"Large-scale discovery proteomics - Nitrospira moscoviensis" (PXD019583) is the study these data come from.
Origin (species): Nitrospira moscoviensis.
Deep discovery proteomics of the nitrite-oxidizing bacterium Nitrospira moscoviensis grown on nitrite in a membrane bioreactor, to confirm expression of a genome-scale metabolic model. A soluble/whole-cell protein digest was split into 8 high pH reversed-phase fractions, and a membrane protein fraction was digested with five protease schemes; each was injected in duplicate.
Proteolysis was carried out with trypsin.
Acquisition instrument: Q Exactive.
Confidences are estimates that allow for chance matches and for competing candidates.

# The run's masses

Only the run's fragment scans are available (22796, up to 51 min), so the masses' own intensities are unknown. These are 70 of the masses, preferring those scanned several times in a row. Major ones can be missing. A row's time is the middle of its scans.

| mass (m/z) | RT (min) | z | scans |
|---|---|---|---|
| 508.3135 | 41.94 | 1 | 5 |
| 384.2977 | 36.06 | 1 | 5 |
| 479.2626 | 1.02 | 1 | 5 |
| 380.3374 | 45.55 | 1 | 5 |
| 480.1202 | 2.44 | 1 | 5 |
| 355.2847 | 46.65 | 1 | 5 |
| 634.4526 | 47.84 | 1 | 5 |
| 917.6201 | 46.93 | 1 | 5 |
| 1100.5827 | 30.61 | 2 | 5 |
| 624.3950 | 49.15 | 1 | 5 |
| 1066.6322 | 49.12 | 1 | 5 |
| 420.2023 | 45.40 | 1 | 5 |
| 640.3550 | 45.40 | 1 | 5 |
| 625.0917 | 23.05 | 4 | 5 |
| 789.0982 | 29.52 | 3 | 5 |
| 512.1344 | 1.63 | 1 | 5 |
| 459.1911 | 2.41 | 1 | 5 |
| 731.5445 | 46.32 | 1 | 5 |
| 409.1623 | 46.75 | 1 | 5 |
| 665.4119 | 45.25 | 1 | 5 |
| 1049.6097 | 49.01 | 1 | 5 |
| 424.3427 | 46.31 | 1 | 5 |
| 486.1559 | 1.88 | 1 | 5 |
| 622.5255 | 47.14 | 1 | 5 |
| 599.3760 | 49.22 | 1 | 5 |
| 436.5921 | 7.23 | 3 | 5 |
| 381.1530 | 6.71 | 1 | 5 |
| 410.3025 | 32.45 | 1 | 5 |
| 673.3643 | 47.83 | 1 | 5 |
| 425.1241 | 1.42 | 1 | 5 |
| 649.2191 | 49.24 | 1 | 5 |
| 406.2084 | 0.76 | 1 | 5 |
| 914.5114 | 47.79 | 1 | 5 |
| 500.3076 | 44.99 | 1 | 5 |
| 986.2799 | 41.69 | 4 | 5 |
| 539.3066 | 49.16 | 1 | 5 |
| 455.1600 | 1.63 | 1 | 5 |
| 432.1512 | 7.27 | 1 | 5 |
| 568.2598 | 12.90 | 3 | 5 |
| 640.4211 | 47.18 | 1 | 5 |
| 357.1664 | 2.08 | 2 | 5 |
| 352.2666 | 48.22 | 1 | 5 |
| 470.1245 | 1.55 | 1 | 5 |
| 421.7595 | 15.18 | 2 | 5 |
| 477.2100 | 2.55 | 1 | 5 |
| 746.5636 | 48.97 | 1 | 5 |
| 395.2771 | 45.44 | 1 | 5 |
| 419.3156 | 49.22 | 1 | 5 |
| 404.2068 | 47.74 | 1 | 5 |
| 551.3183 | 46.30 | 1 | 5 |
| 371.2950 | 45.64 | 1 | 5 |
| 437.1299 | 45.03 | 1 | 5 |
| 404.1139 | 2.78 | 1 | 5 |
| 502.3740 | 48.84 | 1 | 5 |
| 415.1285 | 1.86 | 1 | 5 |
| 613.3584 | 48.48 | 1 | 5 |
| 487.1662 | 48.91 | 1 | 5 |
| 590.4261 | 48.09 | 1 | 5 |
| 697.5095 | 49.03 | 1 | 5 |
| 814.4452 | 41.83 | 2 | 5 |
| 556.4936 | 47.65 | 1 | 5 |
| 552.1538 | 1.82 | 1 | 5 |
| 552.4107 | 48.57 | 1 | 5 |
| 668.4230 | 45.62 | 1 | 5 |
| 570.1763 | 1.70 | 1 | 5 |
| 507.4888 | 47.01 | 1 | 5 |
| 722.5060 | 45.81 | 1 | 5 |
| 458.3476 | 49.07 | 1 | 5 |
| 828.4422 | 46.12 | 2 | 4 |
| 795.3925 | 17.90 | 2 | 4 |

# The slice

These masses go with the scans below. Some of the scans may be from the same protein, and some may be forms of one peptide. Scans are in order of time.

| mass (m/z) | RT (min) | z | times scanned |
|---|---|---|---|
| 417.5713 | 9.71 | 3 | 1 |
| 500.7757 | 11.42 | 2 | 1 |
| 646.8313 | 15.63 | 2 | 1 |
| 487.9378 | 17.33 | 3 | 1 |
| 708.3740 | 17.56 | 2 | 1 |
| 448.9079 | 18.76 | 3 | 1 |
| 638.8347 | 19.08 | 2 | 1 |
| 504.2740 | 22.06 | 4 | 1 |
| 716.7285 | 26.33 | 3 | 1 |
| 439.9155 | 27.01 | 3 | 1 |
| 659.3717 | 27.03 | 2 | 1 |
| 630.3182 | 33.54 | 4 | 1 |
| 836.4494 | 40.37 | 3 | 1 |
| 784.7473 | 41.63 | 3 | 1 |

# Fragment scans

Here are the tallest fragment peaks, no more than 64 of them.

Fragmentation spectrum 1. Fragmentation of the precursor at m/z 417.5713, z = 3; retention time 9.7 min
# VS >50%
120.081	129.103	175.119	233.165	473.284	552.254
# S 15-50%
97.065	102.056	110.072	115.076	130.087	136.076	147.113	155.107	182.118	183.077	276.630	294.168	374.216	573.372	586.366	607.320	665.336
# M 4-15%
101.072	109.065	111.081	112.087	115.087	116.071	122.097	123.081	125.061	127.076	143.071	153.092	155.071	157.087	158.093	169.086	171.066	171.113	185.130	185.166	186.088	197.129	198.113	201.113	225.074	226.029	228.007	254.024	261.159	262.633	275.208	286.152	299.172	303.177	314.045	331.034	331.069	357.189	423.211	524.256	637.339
Possible sequences: {"RHEEILVAQR": "99%"}
Protein: Uncharacterized protein (NITMOv2_3123, A0A0K2GFZ0)
Identified fragments: {"y1": 175.12, "y2": 303.18, "y3": 374.22, "y4": 473.28, "y5": 586.37, "b2": 294.17, "b3": 423.21, "b4": 552.25, "b4^2+": 276.63, "b5": 665.34, "y1-NH3": 158.09, "y2-NH3": 286.15, "y3-NH3": 357.19, "a4": 524.26, "a5": 637.34, "int VAQ": 299.17, "immonium Q": 101.07, "immonium E": 102.06, "immonium H": 110.07, "immonium R-NH3": 112.09}

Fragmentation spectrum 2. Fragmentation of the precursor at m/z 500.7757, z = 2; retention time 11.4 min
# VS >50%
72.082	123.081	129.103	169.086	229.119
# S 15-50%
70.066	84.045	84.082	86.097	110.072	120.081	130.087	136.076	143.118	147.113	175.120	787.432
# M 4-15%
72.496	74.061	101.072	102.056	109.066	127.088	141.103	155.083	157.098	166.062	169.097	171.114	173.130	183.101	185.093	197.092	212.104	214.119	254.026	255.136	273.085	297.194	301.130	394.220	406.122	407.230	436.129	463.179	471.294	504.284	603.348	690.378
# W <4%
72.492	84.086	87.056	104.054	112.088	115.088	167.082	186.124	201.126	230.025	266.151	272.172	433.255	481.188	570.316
Possible sequences: {"VNPSVTVER": "98%"}
Protein: Putative Peptidase M20 (NITMOv2_4593, A0A0K2GJ51)
Identified fragments: {"y1": 175.12, "y4": 504.28, "y5": 603.35, "y6": 690.38, "y7": 787.43, "y7^2+": 394.22, "b2": 214.12, "b2-NH3": 197.09, "a2": 186.12, "immonium P": 70.07, "immonium V": 72.08, "immonium T": 74.06, "immonium E-H2O": 84.05, "immonium N": 87.06, "immonium E": 102.06, "immonium R-NH3": 112.09}

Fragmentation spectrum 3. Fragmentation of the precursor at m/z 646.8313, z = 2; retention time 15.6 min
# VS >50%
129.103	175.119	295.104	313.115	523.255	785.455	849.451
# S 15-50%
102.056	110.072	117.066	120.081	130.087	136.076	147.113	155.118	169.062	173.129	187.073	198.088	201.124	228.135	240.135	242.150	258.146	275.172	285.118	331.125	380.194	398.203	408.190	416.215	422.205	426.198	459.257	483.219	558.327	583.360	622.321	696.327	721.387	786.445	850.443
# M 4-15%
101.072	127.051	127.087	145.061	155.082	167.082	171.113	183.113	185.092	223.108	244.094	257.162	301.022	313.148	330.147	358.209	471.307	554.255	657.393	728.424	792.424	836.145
Possible sequences: {"EGGSIGAVVTM(ox)QK": "99%"}
Protein: Putative Peptidase M20 (NITMOv2_4593, A0A0K2GJ51)
Identified fragments: {"y1": 147.11, "y2": 275.17, "y3": 422.21, "y4": 523.26, "y5": 622.32, "y6": 721.39, "y7": 792.42, "y8": 849.45, "b2": 187.07, "b3": 244.09, "b4": 331.13, "y1-H2O": 129.10, "y1-NH3": 130.09, "y2-H2O": 257.16, "y2-NH3": 258.15, "y3-CH4SO": 358.21, "y4-CH4SO": 459.26, "y5-CH4SO": 558.33, "y6-CH4SO": 657.39, "y8-CH4SO": 785.46, "y8-H2O^2+": 416.22, "b2-H2O": 169.06, "b4-H2O": 313.12, "b5-H2O": 426.20, "b6-H2O": 483.22, "b7-H2O": 554.26, "a1": 102.06, "int GAV": 228.14, "int IGA": 242.15, "immonium Q": 101.07}

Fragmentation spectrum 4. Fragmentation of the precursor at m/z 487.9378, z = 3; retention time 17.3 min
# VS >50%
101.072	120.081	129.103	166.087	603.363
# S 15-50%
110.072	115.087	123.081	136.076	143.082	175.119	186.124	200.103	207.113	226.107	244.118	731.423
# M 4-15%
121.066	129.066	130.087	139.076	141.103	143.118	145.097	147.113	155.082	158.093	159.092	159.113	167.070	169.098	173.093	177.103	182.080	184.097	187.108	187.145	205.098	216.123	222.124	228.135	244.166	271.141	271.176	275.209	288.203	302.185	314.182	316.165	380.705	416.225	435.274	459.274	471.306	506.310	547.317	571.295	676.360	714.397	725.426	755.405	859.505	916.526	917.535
Possible sequences: {"AAQAGFGKQPAFIR": "99%"}
Protein: Putative Peptidase M20 (NITMOv2_4593, A0A0K2GJ51)
Identified fragments: {"y1": 175.12, "y2": 288.20, "y3": 435.27, "y4": 506.31, "y5": 603.36, "y5^2+": 302.19, "y6": 731.42, "b2": 143.08, "b3": 271.14, "y1-NH3": 158.09, "y2-NH3": 271.18, "y6-NH3": 714.40, "a2": 115.09, "int GKQ": 314.18, "int PAF": 316.17, "immonium Q": 101.07, "immonium F": 120.08}

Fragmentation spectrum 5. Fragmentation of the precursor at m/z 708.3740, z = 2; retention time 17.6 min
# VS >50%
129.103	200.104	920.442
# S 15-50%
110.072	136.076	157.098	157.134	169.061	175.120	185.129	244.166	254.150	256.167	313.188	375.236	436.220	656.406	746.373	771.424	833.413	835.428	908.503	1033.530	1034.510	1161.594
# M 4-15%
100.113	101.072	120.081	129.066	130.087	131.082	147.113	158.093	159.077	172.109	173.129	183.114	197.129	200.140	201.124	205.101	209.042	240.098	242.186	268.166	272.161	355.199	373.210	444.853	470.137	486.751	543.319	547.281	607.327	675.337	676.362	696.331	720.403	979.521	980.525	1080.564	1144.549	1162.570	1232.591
Possible sequences: {"ASLTAHDLALM(ox)TR": "99%"}
Protein: General secretion pathway protein F (gspF, A0A0K2GC48)
Identified fragments: {"y1": 175.12, "y5": 607.33, "y6": 720.40, "y7": 835.43, "y8^2+": 486.75, "b2": 159.08, "b3": 272.16, "b4": 373.21, "b7": 696.33, "y1-NH3": 158.09, "y6-CH4SO": 656.41, "y8-CH4SO": 908.50, "b3-H2O": 254.15, "b4-H2O": 355.20, "a2": 131.08, "a3": 244.17, "immonium H": 110.07}

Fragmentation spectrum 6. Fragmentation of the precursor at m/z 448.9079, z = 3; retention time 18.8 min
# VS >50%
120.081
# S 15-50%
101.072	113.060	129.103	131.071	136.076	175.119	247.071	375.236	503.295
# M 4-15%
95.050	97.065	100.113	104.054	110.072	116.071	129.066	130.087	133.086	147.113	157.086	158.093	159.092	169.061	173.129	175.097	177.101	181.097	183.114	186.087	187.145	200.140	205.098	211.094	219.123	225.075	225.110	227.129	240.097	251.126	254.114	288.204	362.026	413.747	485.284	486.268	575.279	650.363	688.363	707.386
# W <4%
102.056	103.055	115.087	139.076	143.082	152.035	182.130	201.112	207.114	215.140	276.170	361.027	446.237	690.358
Possible sequences: {"FKQAYGFQSLR": "99%"}
Protein: Putative Peptidase M20 (NITMOv2_4593, A0A0K2GJ51)
Identified fragments: {"y1": 175.12, "y2": 288.20, "y3": 375.24, "y4": 503.30, "y5": 650.36, "y6": 707.39, "b2": 276.17, "y1-NH3": 158.09, "y4-H2O": 485.28, "y4-NH3": 486.27, "y6-NH3": 690.36, "int GF-CO": 177.10, "int GF": 205.10, "immonium Q": 101.07, "immonium F": 120.08, "immonium Y": 136.08}

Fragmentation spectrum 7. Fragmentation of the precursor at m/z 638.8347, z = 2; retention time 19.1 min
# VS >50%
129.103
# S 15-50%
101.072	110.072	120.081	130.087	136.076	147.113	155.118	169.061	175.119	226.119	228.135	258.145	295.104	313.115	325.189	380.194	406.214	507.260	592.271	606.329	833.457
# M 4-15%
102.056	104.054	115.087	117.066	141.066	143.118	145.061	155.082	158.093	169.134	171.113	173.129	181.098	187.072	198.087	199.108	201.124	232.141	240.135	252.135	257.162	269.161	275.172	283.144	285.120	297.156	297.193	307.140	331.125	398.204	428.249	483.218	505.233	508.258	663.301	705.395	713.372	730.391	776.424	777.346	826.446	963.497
Compared with scan 3, this peptide measures about 15.99 Da lighter. Shared peaks include scan 3's b2, b4, y1 and y2. Moved by the same mass: that scan's y3 to 406.21, y4 to 507.26, y5 to 606.33, y6 to 705.40, y8 to 833.46.
Possible sequences: {"EGGSIGAVVTMQK": "99%"}
Protein: Putative Peptidase M20 (NITMOv2_4593, A0A0K2GJ51)
Identified fragments: {"y1": 147.11, "y2": 275.17, "y3": 406.21, "y4": 507.26, "y5": 606.33, "y6": 705.40, "y8": 833.46, "b2": 187.07, "b4": 331.13, "y1-H2O": 129.10, "y1-NH3": 130.09, "y2-H2O": 257.16, "y2-NH3": 258.15, "b2-H2O": 169.06, "b4-H2O": 313.12, "b6-H2O": 483.22, "a1": 102.06, "int GAV": 228.14, "immonium Q": 101.07, "immonium M": 104.05}
Likely also present: AAPGAVPTAPDGMNASGSEGR [z=3] - y1 175.12, y2 232.14, b3 240.14, b4 297.16, y6 592.27, y8 777.35

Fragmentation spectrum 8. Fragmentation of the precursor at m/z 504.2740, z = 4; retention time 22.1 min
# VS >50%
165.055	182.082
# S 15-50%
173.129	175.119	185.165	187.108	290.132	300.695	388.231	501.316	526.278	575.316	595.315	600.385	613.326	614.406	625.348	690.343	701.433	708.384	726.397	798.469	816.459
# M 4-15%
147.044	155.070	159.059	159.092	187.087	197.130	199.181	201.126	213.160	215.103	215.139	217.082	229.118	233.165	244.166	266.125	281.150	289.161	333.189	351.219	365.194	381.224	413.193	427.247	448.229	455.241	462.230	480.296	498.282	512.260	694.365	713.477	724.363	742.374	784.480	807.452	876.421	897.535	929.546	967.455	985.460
Possible sequences: {"ELRVDEQDVIDTPSLKR via the M+1 peak": "90%"}
Protein: Outer membrane protein assembly factor BamA (NITMOv2_3540, A0A0K2GH52)
Identified fragments: {"y1": 175.12, "y5": 600.39, "y5^2+": 300.70, "y6": 701.43, "y6^2+": 351.22, "y7": 816.46, "y8": 929.55, "b5": 613.33, "b6": 742.37, "b8": 985.46, "b3-H2O": 381.22, "b4-H2O": 480.30, "b6-H2O": 724.36, "b8-H2O": 967.46, "a2": 215.14}

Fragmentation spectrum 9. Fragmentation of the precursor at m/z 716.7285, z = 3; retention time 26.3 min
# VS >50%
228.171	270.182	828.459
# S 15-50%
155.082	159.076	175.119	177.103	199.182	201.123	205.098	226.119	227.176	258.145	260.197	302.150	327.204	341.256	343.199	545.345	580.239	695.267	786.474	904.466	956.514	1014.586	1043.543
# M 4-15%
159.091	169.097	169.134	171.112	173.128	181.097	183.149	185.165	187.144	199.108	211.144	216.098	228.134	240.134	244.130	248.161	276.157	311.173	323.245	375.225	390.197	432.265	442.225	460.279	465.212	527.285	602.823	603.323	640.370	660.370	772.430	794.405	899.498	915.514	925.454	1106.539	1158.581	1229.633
Possible sequences: {"VKIPGFYDDVVEPTKAEIK": "90%"}
Protein: Putative Peptidase M20 (NITMOv2_4593, A0A0K2GJ51)
Identified fragments: {"y2": 260.20, "y4": 460.28, "y7": 786.47, "y8": 915.51, "y9": 1014.59, "y16^2+": 904.47, "b2": 228.17, "b3": 341.26, "b2-NH3": 211.14, "b3-H2O": 323.25, "int PGF": 302.15, "int PTK": 327.20, "int PGFY": 465.21, "int PTKAE": 527.29, "int PGFYD": 580.24, "int PTKAEI": 640.37, "int PGFYDD": 695.27}

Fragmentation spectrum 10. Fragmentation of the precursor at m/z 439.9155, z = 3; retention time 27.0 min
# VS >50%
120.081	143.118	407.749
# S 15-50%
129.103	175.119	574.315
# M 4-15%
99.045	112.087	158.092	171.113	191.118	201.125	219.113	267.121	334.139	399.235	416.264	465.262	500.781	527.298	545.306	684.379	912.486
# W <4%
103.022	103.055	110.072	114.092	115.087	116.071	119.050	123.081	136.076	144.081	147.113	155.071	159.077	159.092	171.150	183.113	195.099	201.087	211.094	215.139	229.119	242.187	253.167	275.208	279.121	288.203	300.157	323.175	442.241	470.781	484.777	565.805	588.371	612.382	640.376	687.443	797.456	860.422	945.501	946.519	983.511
Possible sequences: {"GLFADIREQIR": "99%"}
Protein: General secretion pathway protein F (gspF, A0A0K2GC48)
Identified fragments: {"y1": 175.12, "y2": 288.20, "y3": 416.26, "y4": 545.31, "y6^2+": 407.75, "y7^2+": 465.26, "y8^2+": 500.78, "y9^2+": 574.32, "b2": 171.11, "y1-NH3": 158.09, "y3-NH3": 399.24, "y4-H2O": 527.30, "y5-NH3": 684.38, "y6-NH3": 797.46, "y7-NH3": 912.49, "y9-NH3^2+": 565.81, "a2": 143.12, "int FA-CO": 191.12, "int DI-CO": 201.13, "int FA": 219.11, "int DI": 229.12, "int ADI": 300.16, "int FAD": 334.14, "immonium R-NH3": 112.09, "immonium F": 120.08}

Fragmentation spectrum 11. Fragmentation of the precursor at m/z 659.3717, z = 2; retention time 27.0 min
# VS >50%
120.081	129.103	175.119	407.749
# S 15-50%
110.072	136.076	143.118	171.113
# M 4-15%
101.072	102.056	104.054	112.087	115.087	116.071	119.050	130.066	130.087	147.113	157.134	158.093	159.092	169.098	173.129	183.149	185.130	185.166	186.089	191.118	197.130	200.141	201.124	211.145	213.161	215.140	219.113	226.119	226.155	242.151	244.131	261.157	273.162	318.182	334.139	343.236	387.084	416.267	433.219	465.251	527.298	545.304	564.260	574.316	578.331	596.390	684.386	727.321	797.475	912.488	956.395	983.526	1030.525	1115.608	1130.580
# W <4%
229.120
The same neutral mass as scan 10, in a different charge state and at about the same time. Recurring here: scan 10's b2, y1, y3, y4, y6^2+ and y9^2+.
Possible sequences: {"GLFADIREQIR": "99%"}
Protein: General secretion pathway protein F (gspF, A0A0K2GC48)
Identified fragments: {"y1": 175.12, "y3": 416.27, "y4": 545.30, "y6^2+": 407.75, "y9^2+": 574.32, "b2": 171.11, "b3": 318.18, "b9": 1030.53, "y1-NH3": 158.09, "y4-H2O": 527.30, "y5-NH3": 684.39, "y7-NH3": 912.49, "y8-NH3": 983.53, "a2": 143.12, "int FA-CO": 191.12, "int DI-CO": 201.12, "int FA": 219.11, "int DI": 229.12, "int QI": 242.15, "int FAD": 334.14, "immonium Q": 101.07, "immonium E": 102.06, "immonium R-NH3": 112.09, "immonium F": 120.08}

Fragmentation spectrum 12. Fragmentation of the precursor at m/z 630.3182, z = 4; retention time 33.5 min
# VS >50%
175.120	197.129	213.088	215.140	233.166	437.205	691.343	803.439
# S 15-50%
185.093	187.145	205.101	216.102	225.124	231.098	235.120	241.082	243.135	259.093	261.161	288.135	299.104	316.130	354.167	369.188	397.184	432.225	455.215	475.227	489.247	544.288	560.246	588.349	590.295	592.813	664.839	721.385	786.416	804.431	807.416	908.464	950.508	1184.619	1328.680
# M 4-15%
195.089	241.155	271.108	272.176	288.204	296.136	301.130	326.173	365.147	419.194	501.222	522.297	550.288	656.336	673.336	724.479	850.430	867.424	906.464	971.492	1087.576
Possible sequences: {"FLWELEEEIGSPHFSQGLKDR via the M+1 peak": "99%"}
Protein: Putative Peptidase M20 (NITMOv2_4593, A0A0K2GJ51)
Identified fragments: {"y1": 175.12, "y5": 588.35, "y7": 803.44, "y8": 950.51, "y9": 1087.58, "y9^2+": 544.29, "y10": 1184.62, "y10^2+": 592.81, "y12": 1328.68, "y12^2+": 664.84, "y13^2+": 721.39, "y15^2+": 850.43, "y17^2+": 971.49, "b2": 261.16, "y7-NH3": 786.42, "y12-NH3^2+": 656.34, "a2": 233.17, "int ELEE": 501.22}

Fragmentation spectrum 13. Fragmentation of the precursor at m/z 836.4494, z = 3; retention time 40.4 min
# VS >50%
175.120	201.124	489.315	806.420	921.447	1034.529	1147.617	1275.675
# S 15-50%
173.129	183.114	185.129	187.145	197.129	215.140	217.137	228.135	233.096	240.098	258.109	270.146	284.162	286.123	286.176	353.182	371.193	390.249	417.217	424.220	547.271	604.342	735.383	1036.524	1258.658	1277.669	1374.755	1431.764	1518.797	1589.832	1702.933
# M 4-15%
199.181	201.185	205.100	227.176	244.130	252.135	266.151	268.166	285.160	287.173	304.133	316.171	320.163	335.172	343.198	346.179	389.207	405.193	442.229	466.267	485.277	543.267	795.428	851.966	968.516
Possible sequences: {"LSSTLATMLASGVQLLDAMDVSKR": "99%"}
Protein: General secretion pathway protein F (gspF, A0A0K2GC48)
Identified fragments: {"y1": 175.12, "y3": 390.25, "y4": 489.32, "y5": 604.34, "y6": 735.38, "y7": 806.42, "y8": 921.45, "y9": 1034.53, "y10": 1147.62, "y11": 1275.68, "y12": 1374.76, "y13": 1431.76, "y14": 1518.80, "y15": 1589.83, "y15^2+": 795.43, "y16": 1702.93, "y16^2+": 851.97, "b2": 201.12, "b4": 389.21, "y11-NH3": 1258.66, "b2-H2O": 183.11, "b3-H2O": 270.15, "b4-H2O": 371.19, "a2": 173.13, "int LA": 185.13, "int TL-CO": 187.15, "int TL-H2O": 197.13, "int LL-CO": 199.18, "int TM-CO": 205.10, "int TL": 215.14, "int LL": 227.18, "int VQ": 228.14, "int TM": 233.10, "int SGV": 244.13, "int TLA-H2O": 268.17, "int ATM-H2O": 286.12, "int TLA": 286.18, "int ATM": 304.13, "int MLA": 316.17, "int TML": 346.18, "int LATM": 417.22}

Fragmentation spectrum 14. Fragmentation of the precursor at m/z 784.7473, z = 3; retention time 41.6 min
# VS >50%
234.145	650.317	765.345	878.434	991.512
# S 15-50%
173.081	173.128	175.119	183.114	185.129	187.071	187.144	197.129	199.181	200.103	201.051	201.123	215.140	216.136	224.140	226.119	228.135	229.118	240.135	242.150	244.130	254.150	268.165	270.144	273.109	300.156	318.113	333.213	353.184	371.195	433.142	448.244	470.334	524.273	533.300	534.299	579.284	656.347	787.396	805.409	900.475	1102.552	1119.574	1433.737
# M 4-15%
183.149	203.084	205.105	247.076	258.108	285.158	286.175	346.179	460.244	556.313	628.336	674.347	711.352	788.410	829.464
Possible sequences: {"LSSTLATMLASGVQLLDAMDVSK via the M+1 peak": "99%"}
Protein: General secretion pathway protein F (gspF, A0A0K2GC48)
Identified fragments: {"y2": 234.15, "y3": 333.21, "y4": 448.24, "y5": 579.28, "y6": 650.32, "y7": 765.35, "y8": 878.43, "y9": 991.51, "y10": 1119.57, "y14": 1433.74, "b2": 201.12, "b8": 805.41, "y2-H2O": 216.14, "y10-NH3": 1102.55, "b2-H2O": 183.11, "b3-H2O": 270.14, "b4-H2O": 371.20, "b8-H2O": 787.40, "b9-H2O": 900.48, "a2": 173.13, "int LA": 185.13, "int DA": 187.07, "int TL-CO": 187.14, "int TL-H2O": 197.13, "int AM": 203.08, "int TL": 215.14, "int SGV-H2O": 226.12, "int VQ": 228.14, "int LD": 229.12, "int QL": 242.15, "int SGV": 244.13, "int MD": 247.08, "int TLA-H2O": 268.17, "int GVQ": 285.16, "int TLA": 286.18, "int LDA": 300.16, "int DAM": 318.11, "int TML": 346.18, "int DAMD": 433.14}

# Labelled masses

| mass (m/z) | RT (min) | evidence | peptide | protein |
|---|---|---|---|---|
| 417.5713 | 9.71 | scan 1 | RHEEILVAQR | Uncharacterized protein (A0A0K2GFZ0) |
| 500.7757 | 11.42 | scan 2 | VNPSVTVER | Putative Peptidase M20 (A0A0K2GJ51) |
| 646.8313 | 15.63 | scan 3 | EGGSIGAVVTM(ox)QK | Putative Peptidase M20 (A0A0K2GJ51) |
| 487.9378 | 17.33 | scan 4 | AAQAGFGKQPAFIR | Putative Peptidase M20 (A0A0K2GJ51) |
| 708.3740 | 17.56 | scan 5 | ASLTAHDLALM(ox)TR | gspF |
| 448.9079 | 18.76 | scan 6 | FKQAYGFQSLR | Putative Peptidase M20 (A0A0K2GJ51) |
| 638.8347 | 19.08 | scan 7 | EGGSIGAVVTMQK | Putative Peptidase M20 (A0A0K2GJ51) |
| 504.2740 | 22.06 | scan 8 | ELRVDEQDVIDTPSLKR via the M+1 peak | Outer membrane protein assembly factor BamA (A0A0K2GH52) |
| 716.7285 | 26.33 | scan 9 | VKIPGFYDDVVEPTKAEIK | Putative Peptidase M20 (A0A0K2GJ51) |
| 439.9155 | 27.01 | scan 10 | GLFADIREQIR | gspF |
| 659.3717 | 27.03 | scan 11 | GLFADIREQIR | gspF |
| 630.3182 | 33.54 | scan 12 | FLWELEEEIGSPHFSQGLKDR via the M+1 peak | Putative Peptidase M20 (A0A0K2GJ51) |
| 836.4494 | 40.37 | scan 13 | LSSTLATMLASGVQLLDAMDVSKR | gspF |
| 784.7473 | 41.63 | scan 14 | LSSTLATMLASGVQLLDAMDVSK via the M+1 peak | gspF |

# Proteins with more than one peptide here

- Scans 2, 3, 4, 6, 7, 9 and 12: 6 peptides of Putative Peptidase M20 (NITMOv2_4593, A0A0K2GJ51). These scans cover residues 146-166, 242-260, 272-282, 349-357 and 379-405 of its 455 residues.
- Scans 5, 10, 11, 13 and 14: 4 peptides of General secretion pathway protein F (gspF, A0A0K2GC48). These scans cover residues 66-78, 108-118 and 279-302 of its 410 residues.